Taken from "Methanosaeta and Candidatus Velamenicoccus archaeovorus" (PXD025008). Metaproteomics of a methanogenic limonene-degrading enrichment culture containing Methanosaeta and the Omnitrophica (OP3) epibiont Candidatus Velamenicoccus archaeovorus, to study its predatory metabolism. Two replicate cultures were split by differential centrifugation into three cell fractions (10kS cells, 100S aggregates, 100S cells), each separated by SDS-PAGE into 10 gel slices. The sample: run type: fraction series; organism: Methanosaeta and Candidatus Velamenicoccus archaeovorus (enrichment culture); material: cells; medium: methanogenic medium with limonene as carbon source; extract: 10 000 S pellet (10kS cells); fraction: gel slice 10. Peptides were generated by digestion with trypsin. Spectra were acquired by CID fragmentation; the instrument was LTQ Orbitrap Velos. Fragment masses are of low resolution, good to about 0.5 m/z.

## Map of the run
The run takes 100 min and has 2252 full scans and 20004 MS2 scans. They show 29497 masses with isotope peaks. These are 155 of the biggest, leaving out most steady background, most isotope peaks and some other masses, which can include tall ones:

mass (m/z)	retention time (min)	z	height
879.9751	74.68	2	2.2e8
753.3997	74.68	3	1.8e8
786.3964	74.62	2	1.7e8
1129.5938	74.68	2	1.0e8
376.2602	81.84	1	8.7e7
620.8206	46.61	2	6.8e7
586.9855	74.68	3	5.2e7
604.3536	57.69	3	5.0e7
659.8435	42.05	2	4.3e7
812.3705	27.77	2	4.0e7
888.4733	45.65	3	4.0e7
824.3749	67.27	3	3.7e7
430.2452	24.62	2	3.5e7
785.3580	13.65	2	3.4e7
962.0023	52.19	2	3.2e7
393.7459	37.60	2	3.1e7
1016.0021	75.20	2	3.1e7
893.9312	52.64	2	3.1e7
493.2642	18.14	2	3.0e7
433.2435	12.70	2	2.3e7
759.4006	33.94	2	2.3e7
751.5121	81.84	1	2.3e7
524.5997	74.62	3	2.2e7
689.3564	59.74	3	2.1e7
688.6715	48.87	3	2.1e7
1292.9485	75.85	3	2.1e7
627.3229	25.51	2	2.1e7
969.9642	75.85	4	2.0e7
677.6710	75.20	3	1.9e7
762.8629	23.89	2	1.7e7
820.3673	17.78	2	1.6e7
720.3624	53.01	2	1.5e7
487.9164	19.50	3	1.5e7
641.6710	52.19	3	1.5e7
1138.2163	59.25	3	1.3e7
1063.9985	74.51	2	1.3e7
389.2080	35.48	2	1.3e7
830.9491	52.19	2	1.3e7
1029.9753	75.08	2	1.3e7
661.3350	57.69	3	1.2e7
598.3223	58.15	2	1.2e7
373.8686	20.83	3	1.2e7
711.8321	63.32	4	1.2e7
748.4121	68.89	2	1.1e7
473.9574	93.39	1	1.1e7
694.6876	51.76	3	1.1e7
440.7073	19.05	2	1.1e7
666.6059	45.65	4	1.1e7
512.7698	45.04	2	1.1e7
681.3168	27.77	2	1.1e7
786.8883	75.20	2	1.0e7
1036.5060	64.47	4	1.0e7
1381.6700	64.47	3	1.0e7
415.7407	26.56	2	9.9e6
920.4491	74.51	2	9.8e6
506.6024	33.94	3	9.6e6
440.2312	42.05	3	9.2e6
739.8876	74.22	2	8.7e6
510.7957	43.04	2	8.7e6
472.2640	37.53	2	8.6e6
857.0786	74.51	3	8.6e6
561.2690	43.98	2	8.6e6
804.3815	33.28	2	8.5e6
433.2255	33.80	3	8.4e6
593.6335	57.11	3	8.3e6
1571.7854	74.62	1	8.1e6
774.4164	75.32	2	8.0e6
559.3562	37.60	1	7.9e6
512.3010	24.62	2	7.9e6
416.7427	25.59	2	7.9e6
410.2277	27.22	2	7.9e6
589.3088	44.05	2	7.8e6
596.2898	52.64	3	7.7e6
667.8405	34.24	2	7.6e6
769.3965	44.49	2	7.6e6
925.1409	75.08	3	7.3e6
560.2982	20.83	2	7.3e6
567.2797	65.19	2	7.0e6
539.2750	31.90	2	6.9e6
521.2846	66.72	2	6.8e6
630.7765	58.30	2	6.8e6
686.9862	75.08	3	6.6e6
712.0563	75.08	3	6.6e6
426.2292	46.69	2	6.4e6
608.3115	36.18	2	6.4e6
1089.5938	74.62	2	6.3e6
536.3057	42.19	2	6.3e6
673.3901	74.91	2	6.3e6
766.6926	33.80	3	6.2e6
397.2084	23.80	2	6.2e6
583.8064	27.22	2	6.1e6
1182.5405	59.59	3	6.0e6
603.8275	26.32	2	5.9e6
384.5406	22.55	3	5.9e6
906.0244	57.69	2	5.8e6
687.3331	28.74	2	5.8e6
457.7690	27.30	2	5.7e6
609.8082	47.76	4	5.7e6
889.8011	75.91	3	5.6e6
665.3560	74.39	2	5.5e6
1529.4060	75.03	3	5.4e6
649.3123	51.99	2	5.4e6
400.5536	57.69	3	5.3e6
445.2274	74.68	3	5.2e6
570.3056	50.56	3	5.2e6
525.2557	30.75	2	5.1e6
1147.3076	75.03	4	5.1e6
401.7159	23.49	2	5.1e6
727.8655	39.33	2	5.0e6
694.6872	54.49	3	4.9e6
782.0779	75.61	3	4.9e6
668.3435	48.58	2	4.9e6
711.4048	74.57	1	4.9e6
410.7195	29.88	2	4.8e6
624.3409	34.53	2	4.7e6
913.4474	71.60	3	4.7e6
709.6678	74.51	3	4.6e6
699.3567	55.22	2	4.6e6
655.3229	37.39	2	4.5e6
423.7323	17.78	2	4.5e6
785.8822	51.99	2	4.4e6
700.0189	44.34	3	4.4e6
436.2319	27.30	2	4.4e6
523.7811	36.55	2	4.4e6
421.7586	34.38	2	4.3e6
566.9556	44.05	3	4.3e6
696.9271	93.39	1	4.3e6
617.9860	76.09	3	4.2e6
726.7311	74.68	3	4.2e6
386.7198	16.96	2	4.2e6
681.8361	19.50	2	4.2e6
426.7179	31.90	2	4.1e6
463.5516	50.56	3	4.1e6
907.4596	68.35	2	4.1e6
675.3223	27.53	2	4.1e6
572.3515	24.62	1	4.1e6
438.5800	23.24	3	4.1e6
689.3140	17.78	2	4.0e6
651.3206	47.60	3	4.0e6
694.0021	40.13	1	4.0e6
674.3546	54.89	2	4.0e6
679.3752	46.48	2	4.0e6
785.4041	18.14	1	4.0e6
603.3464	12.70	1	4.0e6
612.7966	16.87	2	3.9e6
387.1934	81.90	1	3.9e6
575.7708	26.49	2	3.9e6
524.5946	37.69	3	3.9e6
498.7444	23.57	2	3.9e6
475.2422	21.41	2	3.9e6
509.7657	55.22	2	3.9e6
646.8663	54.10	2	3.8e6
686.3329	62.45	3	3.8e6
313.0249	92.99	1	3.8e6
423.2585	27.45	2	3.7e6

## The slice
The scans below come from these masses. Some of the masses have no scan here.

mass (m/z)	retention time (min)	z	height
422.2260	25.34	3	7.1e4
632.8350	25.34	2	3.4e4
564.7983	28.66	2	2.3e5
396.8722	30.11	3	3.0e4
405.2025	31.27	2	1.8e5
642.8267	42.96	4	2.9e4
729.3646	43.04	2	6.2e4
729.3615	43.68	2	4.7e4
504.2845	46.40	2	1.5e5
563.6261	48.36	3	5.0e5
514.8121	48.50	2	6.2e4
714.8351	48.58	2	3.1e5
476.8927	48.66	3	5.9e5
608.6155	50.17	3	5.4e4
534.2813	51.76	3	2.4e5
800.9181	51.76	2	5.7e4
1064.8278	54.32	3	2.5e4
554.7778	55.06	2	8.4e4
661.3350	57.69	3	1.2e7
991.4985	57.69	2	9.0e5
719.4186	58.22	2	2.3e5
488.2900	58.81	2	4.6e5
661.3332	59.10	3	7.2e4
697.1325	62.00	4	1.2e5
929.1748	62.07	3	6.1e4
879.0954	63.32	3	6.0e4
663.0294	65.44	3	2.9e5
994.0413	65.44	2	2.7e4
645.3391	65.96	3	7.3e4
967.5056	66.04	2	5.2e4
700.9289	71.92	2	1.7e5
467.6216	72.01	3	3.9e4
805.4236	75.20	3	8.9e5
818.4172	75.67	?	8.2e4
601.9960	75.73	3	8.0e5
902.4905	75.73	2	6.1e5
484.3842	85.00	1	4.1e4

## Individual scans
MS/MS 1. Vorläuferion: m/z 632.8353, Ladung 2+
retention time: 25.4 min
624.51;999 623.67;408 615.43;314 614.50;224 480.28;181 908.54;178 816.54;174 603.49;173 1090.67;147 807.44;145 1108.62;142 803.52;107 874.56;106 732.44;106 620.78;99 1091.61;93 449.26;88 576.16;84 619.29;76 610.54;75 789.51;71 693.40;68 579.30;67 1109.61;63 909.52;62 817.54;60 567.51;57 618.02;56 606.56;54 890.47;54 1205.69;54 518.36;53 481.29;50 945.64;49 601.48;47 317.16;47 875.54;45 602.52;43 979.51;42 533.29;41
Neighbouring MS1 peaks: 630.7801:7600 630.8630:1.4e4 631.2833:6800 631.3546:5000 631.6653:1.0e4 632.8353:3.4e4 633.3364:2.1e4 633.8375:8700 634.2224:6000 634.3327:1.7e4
Explained peaks: {"y5": 533.29, "y8 +AVL": 816.54, "y9 +E": 945.64, "y10 +Y": 1108.62, "b3 +RYE": 449.26, "b5 +AV": 619.29, "b6 +L": 732.44, "b7 +A": 803.52, "b8 +A": 874.56, "b10 +SE": 1090.67, "b5-18": 601.48, "precursor-18^2": 623.67, "y8 iso1": 817.54, "b8 iso1": 875.54, "y10 iso1": 1109.61}
Ranking: {"RYEAVLAASER": "near certain, 99%"}

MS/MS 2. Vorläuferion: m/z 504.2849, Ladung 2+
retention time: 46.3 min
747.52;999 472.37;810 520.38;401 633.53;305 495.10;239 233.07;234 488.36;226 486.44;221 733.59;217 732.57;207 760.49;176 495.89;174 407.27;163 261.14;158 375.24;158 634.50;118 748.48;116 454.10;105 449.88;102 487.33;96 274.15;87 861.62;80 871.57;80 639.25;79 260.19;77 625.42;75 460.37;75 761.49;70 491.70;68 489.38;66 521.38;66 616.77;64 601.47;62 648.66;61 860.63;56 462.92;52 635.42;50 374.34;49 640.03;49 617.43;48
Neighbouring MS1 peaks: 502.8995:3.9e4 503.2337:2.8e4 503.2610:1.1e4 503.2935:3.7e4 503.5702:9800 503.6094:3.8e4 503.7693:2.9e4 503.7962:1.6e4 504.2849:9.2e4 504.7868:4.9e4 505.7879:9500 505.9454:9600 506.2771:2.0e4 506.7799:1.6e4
Explained peaks: {"y2 +IK": 260.19, "y3 +M(+15.99)": 407.27, "y4 +L": 520.38, "y5 +I": 633.53, "y6 +N": 747.52, "y6^2": 374.34, "y7 +I": 860.63, "b2 +M(+15.99)I": 261.14, "b3 +N": 375.24, "b4 +I": 488.36, "b5 +L": 601.47, "b6 +M(+15.99)": 748.48, "b7 +I": 861.62, "a2": 233.07, "a4": 460.37, "b4 iso1": 489.38, "y4 iso1": 521.38, "y5 iso1": 634.50}
Ranking: {"M(+15.99)INILM(+15.99)IK": "near certain, 99%"}

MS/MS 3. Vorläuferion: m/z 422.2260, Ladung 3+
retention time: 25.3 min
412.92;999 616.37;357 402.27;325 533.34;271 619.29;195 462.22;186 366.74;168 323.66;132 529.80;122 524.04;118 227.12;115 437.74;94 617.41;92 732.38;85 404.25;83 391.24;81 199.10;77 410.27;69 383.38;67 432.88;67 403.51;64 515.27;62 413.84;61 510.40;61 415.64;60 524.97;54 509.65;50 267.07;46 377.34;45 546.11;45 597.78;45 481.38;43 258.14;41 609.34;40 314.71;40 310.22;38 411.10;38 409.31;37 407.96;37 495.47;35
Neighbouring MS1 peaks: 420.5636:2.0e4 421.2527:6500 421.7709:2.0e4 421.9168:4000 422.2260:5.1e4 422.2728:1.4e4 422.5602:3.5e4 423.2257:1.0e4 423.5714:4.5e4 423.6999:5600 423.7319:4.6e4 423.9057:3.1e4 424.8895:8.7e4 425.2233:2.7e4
The same neutral mass as scan 1, in a different charge state and at about the same time. The peaks in common include scan 1's b5, b6 and y5.
Explained peaks: {"y3 +SER": 391.24, "y4 +A": 462.22, "y5 +A": 533.34, "y5^2": 267.07, "y6^2 +L": 323.66, "b5": 619.29, "b5^2": 310.22, "b6 +L": 732.38, "b6^2": 366.74, "b7^2 +A": 402.27, "b8^2 +A": 437.74, "b9^2 +S": 481.38, "y5-18": 515.27}
Ranking: {"RYEAVLAASER": "near certain, 99%"}

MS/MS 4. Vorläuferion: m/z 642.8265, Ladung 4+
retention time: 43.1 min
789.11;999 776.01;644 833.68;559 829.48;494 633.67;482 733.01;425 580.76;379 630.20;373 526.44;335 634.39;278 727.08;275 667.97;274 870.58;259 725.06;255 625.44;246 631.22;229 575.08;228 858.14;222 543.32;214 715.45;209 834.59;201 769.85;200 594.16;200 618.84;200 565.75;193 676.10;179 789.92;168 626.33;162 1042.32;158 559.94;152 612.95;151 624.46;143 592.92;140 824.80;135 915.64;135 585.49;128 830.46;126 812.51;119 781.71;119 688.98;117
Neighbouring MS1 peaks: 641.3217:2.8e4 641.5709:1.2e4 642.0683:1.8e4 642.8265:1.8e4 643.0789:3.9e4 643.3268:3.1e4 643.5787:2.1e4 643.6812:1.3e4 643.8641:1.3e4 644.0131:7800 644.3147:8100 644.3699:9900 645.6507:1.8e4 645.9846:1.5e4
Explained peaks: {"y5": 543.32, "y7 +AT": 715.45, "y8 +N": 829.48, "b11^2": 667.97, "b12^2 +N": 725.06, "b13^2 +Q": 789.11, "b13^3": 526.44, "b14^2 +Y": 870.58, "b14^3": 580.76, "b18^2": 1042.32, "b19^3 +L": 733.01, "b20^3 +E": 776.01, "y8 iso1": 830.46}
Ranking: {"NRKPAQEIYSFNQYNATGLEPK": "near certain, 99%"}

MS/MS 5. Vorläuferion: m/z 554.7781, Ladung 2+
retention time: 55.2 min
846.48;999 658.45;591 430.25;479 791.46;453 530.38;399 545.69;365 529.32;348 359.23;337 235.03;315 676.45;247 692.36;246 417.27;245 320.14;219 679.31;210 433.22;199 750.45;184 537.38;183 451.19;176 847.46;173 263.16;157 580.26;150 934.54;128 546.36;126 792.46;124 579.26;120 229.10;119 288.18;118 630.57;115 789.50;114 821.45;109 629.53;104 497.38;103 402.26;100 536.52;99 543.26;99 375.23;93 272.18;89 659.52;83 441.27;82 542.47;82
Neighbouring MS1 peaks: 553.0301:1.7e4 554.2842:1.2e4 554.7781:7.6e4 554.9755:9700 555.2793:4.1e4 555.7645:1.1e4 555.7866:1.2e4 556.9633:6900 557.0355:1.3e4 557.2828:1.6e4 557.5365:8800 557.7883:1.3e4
Explained peaks: {"y2 +IR": 288.18, "y3 +E": 417.27, "y4 +I": 530.38, "y5 +Q": 658.45, "y6 +M": 789.50, "y7 +G": 846.48, "y8^2 +F": 497.38, "b2 +DF": 263.16, "b3 +G": 320.14, "b4 +M": 451.19, "b5 +Q": 579.26, "b6 +I": 692.36, "b7 +E": 821.45, "b8 +I": 934.54, "b4-18": 433.22, "a2": 235.03, "precursor-18^2": 545.69, "y5 iso1": 659.52, "y7 iso1": 847.46}
Ranking: {"DFGMQIEIR": "near certain, 99%"}

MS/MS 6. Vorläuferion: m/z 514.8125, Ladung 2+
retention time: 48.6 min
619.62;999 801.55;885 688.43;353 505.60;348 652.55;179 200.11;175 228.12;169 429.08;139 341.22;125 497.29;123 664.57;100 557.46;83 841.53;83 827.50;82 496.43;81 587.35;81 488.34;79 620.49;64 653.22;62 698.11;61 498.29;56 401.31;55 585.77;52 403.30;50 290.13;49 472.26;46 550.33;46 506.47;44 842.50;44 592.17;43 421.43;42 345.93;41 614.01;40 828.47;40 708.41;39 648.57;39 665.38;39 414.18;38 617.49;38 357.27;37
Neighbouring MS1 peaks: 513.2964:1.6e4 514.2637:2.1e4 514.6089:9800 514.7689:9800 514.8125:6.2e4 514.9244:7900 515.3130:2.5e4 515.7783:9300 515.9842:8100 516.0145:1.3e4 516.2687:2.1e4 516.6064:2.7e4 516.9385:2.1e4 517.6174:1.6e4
Explained peaks: {"y3 +PLK": 357.27, "y4 +M": 488.34, "y5 +V": 587.35, "y6 +T": 688.43, "y7 +I": 801.55, "y7^2": 401.31, "b2 +NI": 228.12, "b3 +I": 341.22, "a2": 200.11, "precursor-18^2": 505.60}
Ranking: {"NIITVMPLK": "likely, 80%", "none of these": "long shot, 20%"}

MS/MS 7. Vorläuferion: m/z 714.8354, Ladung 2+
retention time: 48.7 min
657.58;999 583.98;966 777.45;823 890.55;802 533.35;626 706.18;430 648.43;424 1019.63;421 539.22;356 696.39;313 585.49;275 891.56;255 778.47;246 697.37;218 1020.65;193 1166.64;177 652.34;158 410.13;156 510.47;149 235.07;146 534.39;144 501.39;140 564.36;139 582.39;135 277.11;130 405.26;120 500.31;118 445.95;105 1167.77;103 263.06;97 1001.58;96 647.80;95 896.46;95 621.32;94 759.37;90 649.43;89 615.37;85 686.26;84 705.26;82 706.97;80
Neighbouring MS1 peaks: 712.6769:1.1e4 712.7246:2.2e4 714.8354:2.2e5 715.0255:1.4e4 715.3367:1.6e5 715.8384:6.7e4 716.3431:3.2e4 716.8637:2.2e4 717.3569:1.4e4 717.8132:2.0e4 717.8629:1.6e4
Explained peaks: {"y3 +TER": 405.26, "y4 +K": 533.35, "y5 +D": 648.43, "y6 +E": 777.45, "y7 +I": 890.55, "y7^2": 445.95, "y8 +E": 1019.63, "y8^2": 510.47, "y9 +F": 1166.64, "y9^2": 583.98, "y10^2 +F": 657.58, "b2 +DF": 263.06, "b3 +F": 410.13, "b4 +E": 539.22, "b5 +I": 652.34, "b7 +ED": 896.46, "y6-18": 759.37, "y8-18": 1001.58, "y8-18^2": 501.39, "a2": 235.07, "precursor-18^2": 706.18, "y4 iso1": 534.39, "y5 iso1": 649.43, "y6 iso1": 778.47, "y7 iso1": 891.56, "y8 iso1": 1020.65, "y9 iso1": 1167.77}
Ranking: {"DFFEIEDKTER": "near certain, 99%"}

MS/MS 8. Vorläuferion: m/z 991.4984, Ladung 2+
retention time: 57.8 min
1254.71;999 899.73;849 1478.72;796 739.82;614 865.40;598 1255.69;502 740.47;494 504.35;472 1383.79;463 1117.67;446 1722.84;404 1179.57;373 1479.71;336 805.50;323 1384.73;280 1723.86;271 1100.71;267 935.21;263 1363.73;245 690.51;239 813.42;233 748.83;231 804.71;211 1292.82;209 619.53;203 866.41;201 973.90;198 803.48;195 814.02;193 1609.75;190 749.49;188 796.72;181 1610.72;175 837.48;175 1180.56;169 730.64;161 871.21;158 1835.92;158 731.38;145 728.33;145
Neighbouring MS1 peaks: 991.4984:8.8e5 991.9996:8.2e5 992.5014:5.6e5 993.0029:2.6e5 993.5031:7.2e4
Explained peaks: {"y4": 504.35, "y5 +D": 619.53, "y6 +A": 690.51, "y7 +L": 803.48, "y10 +QGE": 1117.67, "y11 +H": 1254.71, "y12 +E": 1383.79, "y13^2 +L": 748.83, "y14^2 +E": 813.42, "y15^2 +D": 871.21, "y16^2 +G": 899.73, "y17^2 +A": 935.21, "b7": 728.33, "b8 +H": 865.40, "b11 +QGE": 1179.57, "b12 +L": 1292.82, "b13 +A": 1363.73, "b14 +D": 1478.72, "b15 +M": 1609.75, "b15^2": 805.50, "b16 +I": 1722.84, "b17 +I": 1835.92, "y10-17": 1100.71, "y14-18^2": 804.71, "a8": 837.48, "b8 iso1": 866.41, "b11 iso1": 1180.56, "y11 iso1": 1255.69, "y12 iso1": 1384.73, "b14 iso1": 1479.71, "b15 iso1": 1610.72}
Ranking: {"IAGDELEHQGELADMIIK": "near certain, 99%"}

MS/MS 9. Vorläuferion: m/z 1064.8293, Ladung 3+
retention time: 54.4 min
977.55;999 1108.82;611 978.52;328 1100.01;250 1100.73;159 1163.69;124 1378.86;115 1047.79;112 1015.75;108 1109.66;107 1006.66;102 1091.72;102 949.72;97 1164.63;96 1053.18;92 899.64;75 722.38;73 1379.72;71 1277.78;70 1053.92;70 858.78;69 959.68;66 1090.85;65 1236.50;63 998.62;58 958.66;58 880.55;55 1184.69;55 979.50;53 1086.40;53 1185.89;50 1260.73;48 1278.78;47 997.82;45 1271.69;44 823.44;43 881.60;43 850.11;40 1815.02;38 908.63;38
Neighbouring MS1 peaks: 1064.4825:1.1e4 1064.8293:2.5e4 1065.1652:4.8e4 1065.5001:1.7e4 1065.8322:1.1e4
Explained peaks: {"y8": 722.38, "y9 +T": 823.44, "y10 +G": 880.55, "y11 +P": 977.55, "y12 +W": 1163.69, "y13 +N": 1277.78, "y14 +T": 1378.86, "b12": 1184.69, "b13 +S": 1271.69, "b18^2": 858.78, "b19 +V": 1815.02, "b21^2 +TN": 1015.75, "b22^2 +W": 1108.82, "b25^2 +PGT": 1236.50, "y11-18": 959.68, "y13-17": 1260.73, "b20-18^2": 949.72, "b21-18^2": 1006.66, "y11 iso1": 978.52, "y12 iso1": 1164.63, "y13 iso1": 1278.78, "y14 iso1": 1379.72}
Ranking: {"AFTGLHGNGTLDSSGNADVTNWPGTGATGGGFR": "very likely, 90%"}

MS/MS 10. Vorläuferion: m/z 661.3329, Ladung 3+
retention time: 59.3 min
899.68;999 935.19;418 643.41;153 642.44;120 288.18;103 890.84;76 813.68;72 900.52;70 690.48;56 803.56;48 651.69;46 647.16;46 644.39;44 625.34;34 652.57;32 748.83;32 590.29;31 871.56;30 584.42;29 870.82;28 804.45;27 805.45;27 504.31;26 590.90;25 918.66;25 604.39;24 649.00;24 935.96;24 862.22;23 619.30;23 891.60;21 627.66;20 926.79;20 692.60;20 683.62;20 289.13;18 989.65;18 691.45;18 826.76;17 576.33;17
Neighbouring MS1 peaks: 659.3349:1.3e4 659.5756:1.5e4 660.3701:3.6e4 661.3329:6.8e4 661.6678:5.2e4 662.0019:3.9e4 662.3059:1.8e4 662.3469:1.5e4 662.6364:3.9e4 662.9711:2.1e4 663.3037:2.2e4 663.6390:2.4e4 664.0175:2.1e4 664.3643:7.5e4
The same neutral mass as scan 8, in a different charge state, but 2 min later. The peaks in common include scan 8's y4, y6, y7, y14^2, y16^2 and y17^2.
Explained peaks: {"y4": 504.31, "y6 +AD": 690.48, "y7 +L": 803.56, "y9 +GE": 989.65, "y12^2 +EHQ": 692.60, "y14^2 +EL": 813.68, "y16^2 +GD": 899.68, "y17^2 +A": 935.19, "b11^2": 590.29, "b12^2 +L": 647.16, "b17^2": 918.66, "y6 iso1": 691.45, "y7 iso1": 804.45}
Ranking: {"IAGDELEHQGELADMIIK": "near certain, 99%"}

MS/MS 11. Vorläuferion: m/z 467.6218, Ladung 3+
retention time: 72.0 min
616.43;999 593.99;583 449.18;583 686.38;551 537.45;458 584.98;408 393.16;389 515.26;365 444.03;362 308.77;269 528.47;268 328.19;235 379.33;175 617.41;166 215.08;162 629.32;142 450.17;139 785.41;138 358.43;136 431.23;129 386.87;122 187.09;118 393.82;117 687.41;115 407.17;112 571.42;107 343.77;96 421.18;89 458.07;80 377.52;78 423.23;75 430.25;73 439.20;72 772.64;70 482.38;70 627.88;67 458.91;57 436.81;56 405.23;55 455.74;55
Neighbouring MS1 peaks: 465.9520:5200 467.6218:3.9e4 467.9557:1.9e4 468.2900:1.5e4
Explained peaks: {"y5": 515.26, "y6 +T": 616.43, "y6^2": 308.77, "y7^2 +V": 358.43, "y8 +G": 772.64, "y8^2": 386.87, "y11^2 +PGF": 537.45, "y12^2 +I": 593.99, "b2 +TL": 215.08, "b3 +I": 328.19, "b5 +PG": 482.38, "b6 +F": 629.32, "b7 +G": 686.38, "b7^2": 343.77, "b8 +V": 785.41, "b8^2": 393.16, "b9^2 +T": 444.03, "b12^2 +AAL": 571.42, "b13^2 +L": 627.88, "y11-18^2": 528.47, "y12-18^2": 584.98, "b4-18": 407.17, "a2 or y3^2": 187.09, "y6 iso1": 617.41, "b7 iso1": 687.41}
Ranking: {"TLIPGFGVTAALLK": "near certain, 99%"}

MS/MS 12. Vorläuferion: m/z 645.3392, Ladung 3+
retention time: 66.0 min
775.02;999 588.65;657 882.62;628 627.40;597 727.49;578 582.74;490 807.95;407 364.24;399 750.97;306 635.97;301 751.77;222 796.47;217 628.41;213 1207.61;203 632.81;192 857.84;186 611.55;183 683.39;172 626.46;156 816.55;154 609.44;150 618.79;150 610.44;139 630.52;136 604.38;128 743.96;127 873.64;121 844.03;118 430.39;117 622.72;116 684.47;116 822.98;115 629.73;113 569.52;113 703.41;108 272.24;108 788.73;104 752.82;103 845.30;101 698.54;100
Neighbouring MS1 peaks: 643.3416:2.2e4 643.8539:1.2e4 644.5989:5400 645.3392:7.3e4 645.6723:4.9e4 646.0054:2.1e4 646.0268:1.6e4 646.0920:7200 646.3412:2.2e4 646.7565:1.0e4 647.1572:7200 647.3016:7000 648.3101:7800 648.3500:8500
Explained peaks: {"y2 +PR": 272.24, "y4 +SA": 430.39, "y6 +SL": 630.52, "y7 +P": 727.49, "y7^2": 364.24, "y12^2": 618.79, "y13^2 +E": 683.39, "y17^2": 882.62, "b6": 569.52, "b7 +E": 698.54, "b12": 1207.61, "b12^2": 604.38, "b16^2": 796.47, "y17-18^2": 873.64, "b15-18^2": 743.96, "b17-18^2": 822.98}
Ranking: {"AVPTSLETFGGFPSLSAPR": "very likely, 90%"}

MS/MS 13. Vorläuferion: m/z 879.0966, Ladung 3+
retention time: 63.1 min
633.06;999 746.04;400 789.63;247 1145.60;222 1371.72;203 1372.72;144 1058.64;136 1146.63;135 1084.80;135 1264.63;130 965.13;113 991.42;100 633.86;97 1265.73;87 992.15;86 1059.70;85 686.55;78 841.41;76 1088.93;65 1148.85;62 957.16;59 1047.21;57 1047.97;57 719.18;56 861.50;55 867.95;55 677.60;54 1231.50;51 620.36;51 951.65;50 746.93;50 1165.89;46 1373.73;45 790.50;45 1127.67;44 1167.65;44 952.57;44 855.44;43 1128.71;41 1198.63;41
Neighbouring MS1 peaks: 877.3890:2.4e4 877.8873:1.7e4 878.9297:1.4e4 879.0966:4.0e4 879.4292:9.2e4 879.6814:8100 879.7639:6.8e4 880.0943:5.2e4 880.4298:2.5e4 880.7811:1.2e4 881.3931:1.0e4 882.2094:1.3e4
Explained peaks: {"y6": 841.41, "y9 +PND": 1167.65, "y10 +P": 1264.63, "y10^2": 633.06, "y12^2 +PE": 746.04, "y13^2 +S": 789.63, "y16^2 +QYL": 991.42, "b8": 1058.64, "b9 +S": 1145.60, "b11 +PE": 1371.72, "b11^2": 686.55, "b9-18": 1127.67, "b8 iso1": 1059.70, "b9 iso1": 1146.63, "y10 iso1": 1265.73, "b11 iso1": 1372.72}
Ranking: {"FLQQHQYLSPEPPNDFAYWVR": "very likely, 90%"}

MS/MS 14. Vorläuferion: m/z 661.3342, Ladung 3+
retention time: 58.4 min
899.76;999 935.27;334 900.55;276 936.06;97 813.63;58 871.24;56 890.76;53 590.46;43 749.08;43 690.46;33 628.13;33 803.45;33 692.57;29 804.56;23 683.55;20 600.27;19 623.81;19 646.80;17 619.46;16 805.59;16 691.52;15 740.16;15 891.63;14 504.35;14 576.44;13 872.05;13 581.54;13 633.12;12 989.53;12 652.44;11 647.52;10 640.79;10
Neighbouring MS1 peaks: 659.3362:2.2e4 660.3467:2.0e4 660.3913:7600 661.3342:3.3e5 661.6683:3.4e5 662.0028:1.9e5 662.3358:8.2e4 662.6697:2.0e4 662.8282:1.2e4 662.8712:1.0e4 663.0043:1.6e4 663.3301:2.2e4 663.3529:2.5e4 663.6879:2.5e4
Same neutral mass as scan 8, in a different charge state. Shared peaks include scan 8's y6, y7, y13^2, y14^2, y15^2, y16^2 and y17^2.
Explained peaks: {"y6": 690.46, "y7 +L": 803.45, "y11^2": 628.13, "y12^2 +E": 692.57, "y13^2 +L": 749.08, "y14^2 +E": 813.63, "y15^2 +D": 871.24, "y16^2 +G": 899.76, "y17^2 +A": 935.27, "b11^2": 590.46, "y6 iso1": 691.52}
Ranking: {"IAGDELEHQGELADMIIK": "near certain, 99%"}

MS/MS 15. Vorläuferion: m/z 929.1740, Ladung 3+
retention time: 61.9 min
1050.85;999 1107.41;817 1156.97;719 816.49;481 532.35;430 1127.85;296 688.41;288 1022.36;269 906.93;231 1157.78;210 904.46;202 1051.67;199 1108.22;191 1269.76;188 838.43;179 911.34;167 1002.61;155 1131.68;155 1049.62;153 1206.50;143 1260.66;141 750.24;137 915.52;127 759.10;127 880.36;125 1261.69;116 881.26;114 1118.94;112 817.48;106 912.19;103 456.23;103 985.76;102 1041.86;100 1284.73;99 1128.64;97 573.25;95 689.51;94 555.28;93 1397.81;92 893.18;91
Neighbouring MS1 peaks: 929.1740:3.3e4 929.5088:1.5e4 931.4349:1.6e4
Explained peaks: {"y4": 532.35, "y6 +GV": 688.41, "y7 +Q": 816.49, "y8 +V": 915.52, "y9 +S": 1002.61, "y10 +E": 1131.68, "y11 +E": 1260.66, "y13^2 +QK": 759.10, "y15^2 +KD": 880.36, "y18^2 +GLI": 1022.36, "y19^2 +G": 1050.85, "y20^2 +I": 1107.41, "y21^2 +V": 1156.97, "y22^2 +V": 1206.50, "y23^3 +T": 838.43, "b6": 573.25, "b13": 1269.76, "b14 +Q": 1397.81, "b19^2": 985.76, "b20^2 +Q": 1049.62, "b22^2 +GV": 1127.85, "b5-18": 456.23, "b6-18": 555.28, "y6 iso1": 689.51, "y7 iso1": 817.48, "y11 iso1": 1261.69}
Ranking: {"SGETVVIGGLIKDQKEESVQGVPFLR": "near certain, 99%"}

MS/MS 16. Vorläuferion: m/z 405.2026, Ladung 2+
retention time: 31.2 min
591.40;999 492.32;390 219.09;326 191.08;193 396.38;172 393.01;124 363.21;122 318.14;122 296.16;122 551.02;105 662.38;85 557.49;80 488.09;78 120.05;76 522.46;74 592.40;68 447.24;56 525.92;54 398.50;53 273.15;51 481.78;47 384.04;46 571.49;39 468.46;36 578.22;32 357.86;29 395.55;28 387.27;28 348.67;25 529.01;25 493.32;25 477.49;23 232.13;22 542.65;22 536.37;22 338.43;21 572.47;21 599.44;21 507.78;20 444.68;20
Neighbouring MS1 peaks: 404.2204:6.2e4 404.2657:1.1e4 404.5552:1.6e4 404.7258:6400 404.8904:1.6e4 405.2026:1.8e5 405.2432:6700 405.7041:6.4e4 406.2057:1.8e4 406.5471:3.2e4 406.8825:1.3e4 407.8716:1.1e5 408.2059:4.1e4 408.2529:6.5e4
Explained peaks: {"y2 +GR": 232.13, "y3 +M": 363.21, "y4 +E": 492.32, "y5 +V": 591.40, "y5^2": 296.16, "y6 +A": 662.38, "b2 +FA": 219.09, "b3 +V": 318.14, "b4 +E": 447.24, "b5 +M": 578.22, "a2": 191.08, "precursor-18^2": 396.38, "y4 iso1": 493.32, "y5 iso1": 592.40}
Ranking: {"FAVEMGR": "near certain, 99%"}

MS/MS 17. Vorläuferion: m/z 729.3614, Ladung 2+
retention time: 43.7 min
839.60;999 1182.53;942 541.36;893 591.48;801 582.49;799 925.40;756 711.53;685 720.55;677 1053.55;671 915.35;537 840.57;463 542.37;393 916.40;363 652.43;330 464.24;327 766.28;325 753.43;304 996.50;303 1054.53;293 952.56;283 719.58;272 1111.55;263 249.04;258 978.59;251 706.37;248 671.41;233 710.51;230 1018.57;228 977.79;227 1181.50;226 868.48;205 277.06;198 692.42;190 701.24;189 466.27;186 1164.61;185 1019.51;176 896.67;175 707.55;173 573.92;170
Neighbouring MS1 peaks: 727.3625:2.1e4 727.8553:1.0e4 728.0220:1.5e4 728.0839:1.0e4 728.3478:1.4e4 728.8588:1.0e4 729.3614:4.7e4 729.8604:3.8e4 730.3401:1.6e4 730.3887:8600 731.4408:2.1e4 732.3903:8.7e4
Explained peaks: {"y4": 464.24, "y6 +DI": 692.42, "y7 +M(+15.99)": 839.60, "y8 +L": 952.56, "y9 +T": 1053.55, "y10 +Q": 1181.50, "y10^2": 591.48, "b2 +YL": 277.06, "b6": 766.28, "b10": 1182.53, "a2": 249.04, "b10-18 or y10-17": 1164.61, "precursor-18^2": 720.55, "y7 iso1": 840.57, "y9 iso1": 1054.53}
Ranking: {"YLQTLM(+15.99)DISTEK": "near certain, 99%"}

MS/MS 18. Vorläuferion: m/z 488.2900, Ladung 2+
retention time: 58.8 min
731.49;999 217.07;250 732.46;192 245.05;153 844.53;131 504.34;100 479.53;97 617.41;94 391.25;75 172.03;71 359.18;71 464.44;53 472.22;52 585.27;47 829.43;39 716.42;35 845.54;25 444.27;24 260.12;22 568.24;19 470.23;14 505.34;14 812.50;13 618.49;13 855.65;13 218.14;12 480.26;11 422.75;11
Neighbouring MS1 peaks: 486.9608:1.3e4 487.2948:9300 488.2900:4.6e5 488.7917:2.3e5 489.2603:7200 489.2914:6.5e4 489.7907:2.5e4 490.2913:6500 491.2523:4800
Compared with scan 2, the neutral mass is about 31.99 Da lighter. The peaks in common include scan 2's y2. Moved by the same mass: that scan's b6 to 716.42, b7 to 829.43.
Explained peaks: {"y2 +IK": 260.12, "y3 +M": 391.25, "y4 +L": 504.34, "y5 +I": 617.41, "y6 +N": 731.49, "y7 +I": 844.53, "b2 +MI": 245.05, "b3 +N": 359.18, "b4 +I": 472.22, "b5 +L": 585.27, "b6 +M": 716.42, "b7 +I": 829.43, "a2": 217.07, "a4": 444.27, "precursor-18^2": 479.53, "y4 iso1": 505.34, "y5 iso1": 618.49, "y6 iso1": 732.46, "y7 iso1": 845.54}
Ranking: {"MINILMIK": "near certain, 99%"}

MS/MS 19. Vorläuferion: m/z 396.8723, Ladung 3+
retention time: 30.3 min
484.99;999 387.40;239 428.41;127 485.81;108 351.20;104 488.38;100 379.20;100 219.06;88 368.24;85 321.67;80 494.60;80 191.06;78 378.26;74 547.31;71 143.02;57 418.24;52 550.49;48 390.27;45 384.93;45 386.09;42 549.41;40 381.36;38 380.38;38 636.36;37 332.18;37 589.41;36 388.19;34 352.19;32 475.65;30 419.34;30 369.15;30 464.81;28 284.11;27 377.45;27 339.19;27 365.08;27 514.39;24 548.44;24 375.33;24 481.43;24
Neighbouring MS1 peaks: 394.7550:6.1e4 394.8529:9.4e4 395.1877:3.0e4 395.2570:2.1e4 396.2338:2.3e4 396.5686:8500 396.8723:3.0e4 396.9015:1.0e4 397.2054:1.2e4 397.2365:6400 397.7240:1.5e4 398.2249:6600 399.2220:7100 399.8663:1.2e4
Explained peaks: no assignments
Ranking: unassigned

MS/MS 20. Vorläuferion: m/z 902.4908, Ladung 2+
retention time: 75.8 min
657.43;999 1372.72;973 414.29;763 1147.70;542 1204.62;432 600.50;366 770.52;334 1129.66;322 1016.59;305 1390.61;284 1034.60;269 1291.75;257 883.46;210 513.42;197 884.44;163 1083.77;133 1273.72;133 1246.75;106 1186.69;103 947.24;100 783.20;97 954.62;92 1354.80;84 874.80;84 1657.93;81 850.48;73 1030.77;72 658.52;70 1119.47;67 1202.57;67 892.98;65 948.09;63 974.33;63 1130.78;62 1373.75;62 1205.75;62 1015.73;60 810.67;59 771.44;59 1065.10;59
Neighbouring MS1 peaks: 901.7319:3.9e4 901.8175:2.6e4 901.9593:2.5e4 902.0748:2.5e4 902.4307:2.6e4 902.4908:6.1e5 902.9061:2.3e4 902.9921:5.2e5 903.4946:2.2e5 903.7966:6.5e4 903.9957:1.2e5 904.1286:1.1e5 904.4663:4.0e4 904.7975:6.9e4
Explained peaks: {"y4": 414.29, "y5 +V": 513.42, "y6 +S": 600.50, "y7 +G": 657.43, "y8 +I": 770.52, "y9 +L": 883.46, "y10 +A": 954.62, "y11 +E": 1083.77, "y12 +Y": 1246.75, "b7": 850.48, "b9 +AL": 1034.60, "b10 +I": 1147.70, "b11 +G": 1204.62, "b12 +S": 1291.75, "b13 +V": 1390.61, "b16 +PGI": 1657.93, "b9-18": 1016.59, "b10-18": 1129.66, "b11-18": 1186.69, "b12-18": 1273.72, "b13-18": 1372.72, "y7 iso1": 658.52, "y8 iso1": 771.44, "b10-18 iso1": 1130.78, "b11 iso1": 1205.75}
Ranking: {"TVEDLYEALIGSVPGIK": "near certain, 99%"}

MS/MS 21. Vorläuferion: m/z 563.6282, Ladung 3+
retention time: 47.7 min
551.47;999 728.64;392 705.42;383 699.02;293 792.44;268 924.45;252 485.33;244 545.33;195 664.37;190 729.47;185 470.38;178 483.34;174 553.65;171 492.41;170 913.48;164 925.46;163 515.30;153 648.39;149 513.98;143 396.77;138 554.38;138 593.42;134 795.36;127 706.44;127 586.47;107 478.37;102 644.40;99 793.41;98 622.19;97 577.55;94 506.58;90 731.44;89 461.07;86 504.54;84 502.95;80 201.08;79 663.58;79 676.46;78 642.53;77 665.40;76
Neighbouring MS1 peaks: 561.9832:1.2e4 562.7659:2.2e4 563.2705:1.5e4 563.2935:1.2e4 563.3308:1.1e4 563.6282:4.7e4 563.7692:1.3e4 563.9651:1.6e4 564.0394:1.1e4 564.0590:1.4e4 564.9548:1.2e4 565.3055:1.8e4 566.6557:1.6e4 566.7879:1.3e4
Explained peaks: {"y5": 485.33, "y6 +Y": 648.39, "y7 +G": 705.42, "y8 +S": 792.44, "y8^2": 396.77, "y9^2 +F": 470.38, "y10^2 +S": 513.98, "b8^2": 492.41, "b5-18": 644.40, "b6-18": 731.44, "b8-18^2": 483.34, "b10-18^2": 593.42, "y7 iso1": 706.44, "y8 iso1": 793.41}
Ranking: {"EKQYLSFSGYPAGLK selected as M+1": "very likely, 90%"}

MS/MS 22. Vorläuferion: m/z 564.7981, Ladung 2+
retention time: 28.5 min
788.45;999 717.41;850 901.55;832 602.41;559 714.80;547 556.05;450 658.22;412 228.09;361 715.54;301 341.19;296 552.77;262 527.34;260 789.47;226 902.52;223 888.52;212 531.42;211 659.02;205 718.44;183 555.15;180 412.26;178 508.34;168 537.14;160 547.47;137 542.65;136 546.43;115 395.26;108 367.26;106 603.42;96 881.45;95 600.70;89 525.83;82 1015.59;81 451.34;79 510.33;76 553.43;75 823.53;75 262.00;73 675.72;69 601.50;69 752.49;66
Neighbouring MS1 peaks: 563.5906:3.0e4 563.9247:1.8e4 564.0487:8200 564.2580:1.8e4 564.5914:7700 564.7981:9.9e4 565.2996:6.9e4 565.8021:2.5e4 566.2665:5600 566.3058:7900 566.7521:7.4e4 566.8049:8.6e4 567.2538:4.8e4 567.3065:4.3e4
Explained peaks: {"y5": 602.41, "y6 +D": 717.41, "y7 +A": 788.45, "y8 +L": 901.55, "y8^2": 451.34, "y9 +N": 1015.59, "y9^2": 508.34, "b2 +IN": 228.09, "b3 +L": 341.19, "b4 +A": 412.26, "b5 +D": 527.34, "b7 +PQ": 752.49, "b8 +E": 881.45, "b4-17": 395.26, "b5-17": 510.33, "precursor-18^2": 556.05, "y5 iso1": 603.42, "y6 iso1": 718.44, "y7 iso1": 789.47, "y8 iso1": 902.52}
Ranking: {"INLADPQETK": "near certain, 99%"}

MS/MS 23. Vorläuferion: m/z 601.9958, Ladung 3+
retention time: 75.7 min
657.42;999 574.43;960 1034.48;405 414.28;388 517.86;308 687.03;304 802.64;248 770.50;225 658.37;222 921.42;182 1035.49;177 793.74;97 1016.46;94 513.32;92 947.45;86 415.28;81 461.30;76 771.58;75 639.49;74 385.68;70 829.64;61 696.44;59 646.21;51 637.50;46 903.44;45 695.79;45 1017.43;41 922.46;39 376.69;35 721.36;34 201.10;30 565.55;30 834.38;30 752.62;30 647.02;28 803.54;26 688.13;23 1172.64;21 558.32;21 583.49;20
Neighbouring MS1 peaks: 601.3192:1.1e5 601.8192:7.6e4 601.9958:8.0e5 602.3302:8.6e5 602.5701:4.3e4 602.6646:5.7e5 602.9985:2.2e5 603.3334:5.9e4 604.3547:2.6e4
Same neutral mass as scan 20, in a different charge state and at about the same time. Shared peaks include scan 20's b9, y4, y5, y7 and y8.
Explained peaks: {"y4": 414.28, "y5 +V": 513.32, "y7 +GS": 657.42, "y8 +I": 770.50, "y8^2": 385.68, "y15^2": 802.64, "b2 +TV": 201.10, "b5 +EDL": 558.32, "b6 +Y": 721.36, "b8 +EA": 921.42, "b8^2": 461.30, "b9 +L": 1034.48, "b9^2": 517.86, "b10^2 +I": 574.43, "b13^2 +GSV": 695.79, "b16^2 +PGI": 829.64, "b8-18": 903.44, "b9-18": 1016.46, "b12-18^2": 637.50, "b13-18^2": 687.03, "y15-18^2 or y15-17^2": 793.74, "y4 iso1": 415.28, "y7 iso1": 658.37, "y8 iso1": 771.58, "b8 iso1": 922.46, "b9-18 iso1": 1017.43, "b9 iso1": 1035.49}
Ranking: {"TVEDLYEALIGSVPGIK": "near certain, 99%"}

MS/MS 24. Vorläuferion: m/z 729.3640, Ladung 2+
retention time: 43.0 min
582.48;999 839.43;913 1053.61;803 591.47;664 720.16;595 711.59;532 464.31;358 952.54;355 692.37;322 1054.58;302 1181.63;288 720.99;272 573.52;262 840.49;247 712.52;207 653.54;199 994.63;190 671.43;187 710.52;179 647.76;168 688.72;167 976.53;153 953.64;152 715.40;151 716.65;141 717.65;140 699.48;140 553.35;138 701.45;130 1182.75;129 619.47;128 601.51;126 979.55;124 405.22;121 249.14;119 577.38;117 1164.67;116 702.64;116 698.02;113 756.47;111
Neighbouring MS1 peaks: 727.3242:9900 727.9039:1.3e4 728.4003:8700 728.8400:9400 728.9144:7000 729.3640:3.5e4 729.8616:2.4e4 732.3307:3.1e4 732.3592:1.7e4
Same precursor as scan 17. Recurring here: scan 17's y4, y6, y7, y8, y9, y10 and y10^2.
Explained peaks: {"y4": 464.31, "y5 +I": 577.38, "y6 +D": 692.37, "y7 +M(+15.99)": 839.43, "y8 +L": 952.54, "y9 +T": 1053.61, "y10 +Q": 1181.63, "y10^2": 591.47, "b3 +YLQ": 405.22, "b5 +TL": 619.47, "b8 +M(+15.99)DI": 994.63, "y10-18^2": 582.48, "b5-18": 601.51, "b8-18": 976.53, "b10-18": 1164.67, "a2": 249.14, "precursor-18^2": 720.16, "y7 iso1": 840.49, "y8 iso1": 953.64, "y9 iso1": 1054.58, "y10 iso1": 1182.75}
Ranking: {"YLQTLM(+15.99)DISTEK": "near certain, 99%"}

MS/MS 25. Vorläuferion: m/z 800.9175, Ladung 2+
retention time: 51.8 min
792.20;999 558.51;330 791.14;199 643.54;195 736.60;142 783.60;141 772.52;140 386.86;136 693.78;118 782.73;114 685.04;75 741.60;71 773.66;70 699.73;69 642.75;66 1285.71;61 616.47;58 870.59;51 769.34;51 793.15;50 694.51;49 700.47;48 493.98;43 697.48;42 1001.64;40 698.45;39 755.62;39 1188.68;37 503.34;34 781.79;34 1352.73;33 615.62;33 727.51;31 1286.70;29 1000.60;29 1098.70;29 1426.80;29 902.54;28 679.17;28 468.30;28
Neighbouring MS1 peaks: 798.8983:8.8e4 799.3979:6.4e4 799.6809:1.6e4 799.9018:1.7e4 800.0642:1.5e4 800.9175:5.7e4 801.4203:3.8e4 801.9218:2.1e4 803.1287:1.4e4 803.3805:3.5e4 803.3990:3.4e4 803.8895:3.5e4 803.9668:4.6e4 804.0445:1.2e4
Explained peaks: {"y4": 503.34, "y5 +L": 616.47, "y6 +R": 772.52, "y6^2": 386.86, "y8^2 +VD": 493.98, "y9^2 +E": 558.51, "y12^2 +LQD": 736.60, "b12": 1426.80, "y7-17": 870.59, "b4-18": 468.30, "b6-17": 697.48, "a11": 1285.71, "precursor-18^2": 792.20, "y6 iso1": 773.66}
Ranking: {"ELQDEVDRLSQIR": "near certain, 99%"}

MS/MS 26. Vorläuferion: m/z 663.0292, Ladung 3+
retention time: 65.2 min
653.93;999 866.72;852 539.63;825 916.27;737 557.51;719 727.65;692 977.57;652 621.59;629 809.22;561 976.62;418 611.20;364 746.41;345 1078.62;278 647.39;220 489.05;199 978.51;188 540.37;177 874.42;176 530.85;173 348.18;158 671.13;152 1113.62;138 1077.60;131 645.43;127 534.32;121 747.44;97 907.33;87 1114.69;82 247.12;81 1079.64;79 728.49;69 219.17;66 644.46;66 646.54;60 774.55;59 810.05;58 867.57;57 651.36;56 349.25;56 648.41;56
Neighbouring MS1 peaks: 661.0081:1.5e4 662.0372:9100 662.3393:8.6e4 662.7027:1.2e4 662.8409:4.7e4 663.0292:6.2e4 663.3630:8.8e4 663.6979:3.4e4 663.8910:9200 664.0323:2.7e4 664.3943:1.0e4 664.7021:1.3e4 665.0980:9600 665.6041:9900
Explained peaks: {"y7": 774.55, "y10 +PIE": 1113.62, "y10^2": 557.51, "y11^2 +K": 621.59, "y12^2 +V": 671.13, "y13^2 +L": 727.65, "y14^2 +Y": 809.22, "y14^3": 539.63, "y15^2 +D": 866.72, "y16^2 +V": 916.27, "y16^3": 611.20, "b5": 534.32, "b6 +L": 647.39, "b7 +V": 746.41, "b8 +K": 874.42, "b6 iso1": 648.41, "b7 iso1": 747.44, "y10 iso1": 1114.69}
Ranking: {"GVVDYLVKPIENDDLVAK": "very likely, 90%"}

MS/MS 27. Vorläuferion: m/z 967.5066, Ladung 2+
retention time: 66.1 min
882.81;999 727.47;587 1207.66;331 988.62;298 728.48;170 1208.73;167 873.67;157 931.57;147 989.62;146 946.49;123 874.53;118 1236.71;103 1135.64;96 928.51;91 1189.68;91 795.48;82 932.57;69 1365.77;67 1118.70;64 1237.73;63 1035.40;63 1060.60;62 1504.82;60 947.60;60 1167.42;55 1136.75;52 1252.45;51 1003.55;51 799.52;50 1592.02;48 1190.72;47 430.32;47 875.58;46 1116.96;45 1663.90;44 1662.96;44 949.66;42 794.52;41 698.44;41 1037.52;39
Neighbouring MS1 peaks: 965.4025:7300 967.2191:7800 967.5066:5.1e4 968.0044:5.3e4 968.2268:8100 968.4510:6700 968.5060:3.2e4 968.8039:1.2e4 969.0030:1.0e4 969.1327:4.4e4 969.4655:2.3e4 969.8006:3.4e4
The same neutral mass as scan 12, at another charge and at about the same time. Recurring here: that scan's b7, b12, y4, y7 and y17^2.
Explained peaks: {"y4": 430.32, "y7 +PSL": 727.47, "y8 +F": 874.53, "y9 +G": 931.57, "y10 +G": 988.62, "y11 +F": 1135.64, "y12 +T": 1236.71, "y13 +E": 1365.77, "y17^2": 882.81, "b7": 698.44, "b8 +T": 799.52, "b9 +F": 946.49, "b10 +G": 1003.55, "b11 +G": 1060.60, "b12 +F": 1207.66, "b15 +PSL": 1504.82, "b16 +S": 1592.02, "b17 +A": 1662.96, "y11-17": 1118.70, "y17-18^2": 873.67, "b9-18": 928.51, "b12-18": 1189.68, "y7 iso1": 728.48, "y8 iso1": 875.58, "y9 iso1": 932.57, "b9 iso1": 947.60, "y10 iso1": 989.62, "y11 iso1": 1136.75, "b12-18 iso1": 1190.72, "b12 iso1": 1208.73, "y12 iso1": 1237.73, "b17 iso1": 1663.90}
Ranking: {"AVPTSLETFGGFPSLSAPR": "near certain, 99%"}

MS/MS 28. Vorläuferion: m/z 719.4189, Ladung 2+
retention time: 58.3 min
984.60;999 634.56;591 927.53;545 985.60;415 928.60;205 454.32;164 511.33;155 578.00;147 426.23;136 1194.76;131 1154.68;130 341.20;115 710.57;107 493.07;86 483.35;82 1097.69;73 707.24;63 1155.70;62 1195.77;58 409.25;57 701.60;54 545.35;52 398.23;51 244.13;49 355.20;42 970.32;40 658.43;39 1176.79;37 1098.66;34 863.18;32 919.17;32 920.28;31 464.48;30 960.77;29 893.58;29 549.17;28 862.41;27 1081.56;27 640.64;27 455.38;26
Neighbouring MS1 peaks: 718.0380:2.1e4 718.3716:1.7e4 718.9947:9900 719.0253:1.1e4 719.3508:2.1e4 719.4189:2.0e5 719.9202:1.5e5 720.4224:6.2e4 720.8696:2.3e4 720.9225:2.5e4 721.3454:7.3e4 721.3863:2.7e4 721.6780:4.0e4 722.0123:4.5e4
Explained peaks: {"y2 +PK": 244.13, "y5 +STL": 545.35, "y6 +L": 658.43, "y9 +PGD": 927.53, "y9^2": 464.48, "y10 +G": 984.60, "y10^2": 493.07, "y11 +I": 1097.69, "y12 +G": 1154.68, "y12^2": 578.00, "y13^2 +L": 634.56, "b4": 341.20, "b5 +I": 454.32, "b6 +G": 511.33, "b10": 893.58, "b12 +ST": 1081.56, "b13 +L": 1194.76, "b13-18": 1176.79, "a5": 426.23, "a6": 483.35, "precursor-18^2": 710.57, "b5 iso1": 455.38, "y9 iso1": 928.60, "y10 iso1": 985.60, "y11 iso1": 1098.66, "y12 iso1": 1155.70, "b13 iso1": 1195.77}
Ranking: {"AVLGIGPGDLSTLPK": "near certain, 99%"}

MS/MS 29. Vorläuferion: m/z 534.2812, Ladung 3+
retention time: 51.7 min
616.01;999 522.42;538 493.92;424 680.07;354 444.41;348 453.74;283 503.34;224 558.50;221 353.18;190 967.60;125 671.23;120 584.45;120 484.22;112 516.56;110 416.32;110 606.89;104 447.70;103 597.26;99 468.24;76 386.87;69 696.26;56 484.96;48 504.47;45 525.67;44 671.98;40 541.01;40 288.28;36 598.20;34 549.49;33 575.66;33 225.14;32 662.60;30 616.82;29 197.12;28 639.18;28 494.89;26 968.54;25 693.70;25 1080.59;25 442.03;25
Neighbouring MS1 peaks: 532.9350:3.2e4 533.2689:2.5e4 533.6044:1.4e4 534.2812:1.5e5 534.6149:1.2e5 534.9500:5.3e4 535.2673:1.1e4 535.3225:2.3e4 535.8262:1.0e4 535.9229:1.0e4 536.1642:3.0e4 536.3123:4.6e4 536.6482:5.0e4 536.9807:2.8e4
Same neutral mass as scan 25, in a different charge state and at about the same time. The peaks in common include scan 25's y4, y6^2, y8^2 and y9^2.
Explained peaks: {"y2 +IR": 288.28, "y3 +Q": 416.32, "y4 +S": 503.34, "y6^2 +RL": 386.87, "y7^2 +D": 444.41, "y8^2 +V": 493.92, "y9^2 +E": 558.50, "y10^2 +D": 616.01, "y11^2 +Q": 680.07, "y11^3": 453.74, "y10-18^2": 606.89, "y11-18^3": 447.70, "b2-18": 225.14, "b3-18": 353.18, "b4-18": 468.24, "b5-18": 597.26, "b6-18": 696.26, "b8-18": 967.60, "b8-18^2": 484.22, "b9-18": 1080.59, "b9-18^2": 541.01, "b10-18^2": 584.45, "y11-18^2 or y11-17^2": 671.23, "y4 iso1": 504.47, "b8-18 iso1": 968.54}
Ranking: {"ELQDEVDRLSQIR": "near certain, 99%"}

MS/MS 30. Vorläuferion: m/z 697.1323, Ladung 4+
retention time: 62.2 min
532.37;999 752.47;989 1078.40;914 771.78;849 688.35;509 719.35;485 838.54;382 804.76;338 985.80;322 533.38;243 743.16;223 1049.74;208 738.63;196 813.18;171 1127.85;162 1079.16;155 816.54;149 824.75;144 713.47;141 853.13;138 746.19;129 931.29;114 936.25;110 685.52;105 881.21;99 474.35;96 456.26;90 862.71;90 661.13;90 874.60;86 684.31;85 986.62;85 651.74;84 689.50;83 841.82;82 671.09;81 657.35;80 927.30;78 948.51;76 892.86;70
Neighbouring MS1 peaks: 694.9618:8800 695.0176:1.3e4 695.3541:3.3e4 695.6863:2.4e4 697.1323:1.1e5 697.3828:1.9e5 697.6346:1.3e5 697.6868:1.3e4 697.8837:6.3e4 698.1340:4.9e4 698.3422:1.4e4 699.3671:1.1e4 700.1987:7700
Same neutral mass as scan 15, in a different charge state and at about the same time. Recurring here: that scan's b19^2, b20^2, b22^2, y4, y6 and y23^3.
Explained peaks: {"y4": 532.37, "y6 +GV": 688.35, "y20^3": 738.63, "y21^3 +V": 771.78, "y22^3 +V": 804.76, "y23^3 +T": 838.54, "b5": 474.35, "b17^2": 892.86, "b18^2 +S": 936.25, "b19^2 +V": 985.80, "b20^2 +Q": 1049.74, "b21^2 +G": 1078.40, "b21^3": 719.35, "b22^2 +V": 1127.85, "b22^3": 752.47, "b5-18": 456.26, "y7 or y14^2": 816.54, "y4 iso1": 533.38, "y6 iso1": 689.50}
Ranking: {"SGETVVIGGLIKDQKEESVQGVPFLR": "very likely, 90%"}

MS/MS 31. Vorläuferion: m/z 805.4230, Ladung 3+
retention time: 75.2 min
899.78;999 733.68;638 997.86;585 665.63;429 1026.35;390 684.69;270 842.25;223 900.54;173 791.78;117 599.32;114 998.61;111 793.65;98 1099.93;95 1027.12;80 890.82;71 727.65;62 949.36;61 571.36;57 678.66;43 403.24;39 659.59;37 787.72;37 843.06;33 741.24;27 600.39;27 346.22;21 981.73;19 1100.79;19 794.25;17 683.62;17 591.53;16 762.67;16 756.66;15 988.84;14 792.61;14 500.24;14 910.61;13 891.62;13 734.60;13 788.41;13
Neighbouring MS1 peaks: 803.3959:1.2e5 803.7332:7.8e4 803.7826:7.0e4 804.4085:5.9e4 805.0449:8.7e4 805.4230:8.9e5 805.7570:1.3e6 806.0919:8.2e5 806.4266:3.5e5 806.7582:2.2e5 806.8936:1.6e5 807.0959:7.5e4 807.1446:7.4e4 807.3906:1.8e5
Explained peaks: {"y14^2": 741.24, "y15^2 +T": 791.78, "y16^2 +T": 842.25, "y17^2 +D": 899.78, "y18^2 +V": 949.36, "y19^2 +P": 997.86, "y19^3": 665.63, "y20^2 +G": 1026.35, "y20^3": 684.69, "y21^2 +F": 1099.93, "y21^3": 733.68, "b3-18": 346.22, "b4-18": 403.24, "b6-18": 599.32, "b16-18^2 or y7-18": 793.65, "b6-18 iso1": 600.39}
Ranking: {"ESFGPVDTTDAISLAVTHALTIR": "near certain, 99%"}

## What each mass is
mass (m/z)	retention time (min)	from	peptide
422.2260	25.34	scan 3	RYEAVLAASER
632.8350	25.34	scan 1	RYEAVLAASER
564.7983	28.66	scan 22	INLADPQETK
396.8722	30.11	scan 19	unlabelled
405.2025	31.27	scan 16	FAVEMGR
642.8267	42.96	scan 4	NRKPAQEIYSFNQYNATGLEPK
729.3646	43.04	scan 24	YLQTLM(+15.99)DISTEK
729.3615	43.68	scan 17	YLQTLM(+15.99)DISTEK
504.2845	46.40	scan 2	M(+15.99)INILM(+15.99)IK
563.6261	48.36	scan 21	EKQYLSFSGYPAGLK selected as M+1
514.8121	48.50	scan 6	NIITVMPLK (uncertain)
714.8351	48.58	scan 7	DFFEIEDKTER
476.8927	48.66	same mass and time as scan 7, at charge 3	DFFEIEDKTER
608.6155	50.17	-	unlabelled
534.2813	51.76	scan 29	ELQDEVDRLSQIR
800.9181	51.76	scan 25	ELQDEVDRLSQIR
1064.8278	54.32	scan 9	AFTGLHGNGTLDSSGNADVTNWPGTGATGGGFR
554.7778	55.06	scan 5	DFGMQIEIR
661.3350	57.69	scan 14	IAGDELEHQGELADMIIK
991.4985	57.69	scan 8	IAGDELEHQGELADMIIK
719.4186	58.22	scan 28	AVLGIGPGDLSTLPK
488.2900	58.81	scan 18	MINILMIK
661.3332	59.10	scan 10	IAGDELEHQGELADMIIK
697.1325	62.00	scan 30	SGETVVIGGLIKDQKEESVQGVPFLR
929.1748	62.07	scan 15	SGETVVIGGLIKDQKEESVQGVPFLR
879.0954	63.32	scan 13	FLQQHQYLSPEPPNDFAYWVR
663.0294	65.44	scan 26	GVVDYLVKPIENDDLVAK
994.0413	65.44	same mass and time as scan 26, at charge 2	GVVDYLVKPIENDDLVAK
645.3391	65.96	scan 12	AVPTSLETFGGFPSLSAPR
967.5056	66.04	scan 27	AVPTSLETFGGFPSLSAPR
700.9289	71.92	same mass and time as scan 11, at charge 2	TLIPGFGVTAALLK
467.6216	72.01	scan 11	TLIPGFGVTAALLK
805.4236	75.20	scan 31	ESFGPVDTTDAISLAVTHALTIR
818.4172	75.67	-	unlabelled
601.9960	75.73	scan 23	TVEDLYEALIGSVPGIK
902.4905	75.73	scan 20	TVEDLYEALIGSVPGIK
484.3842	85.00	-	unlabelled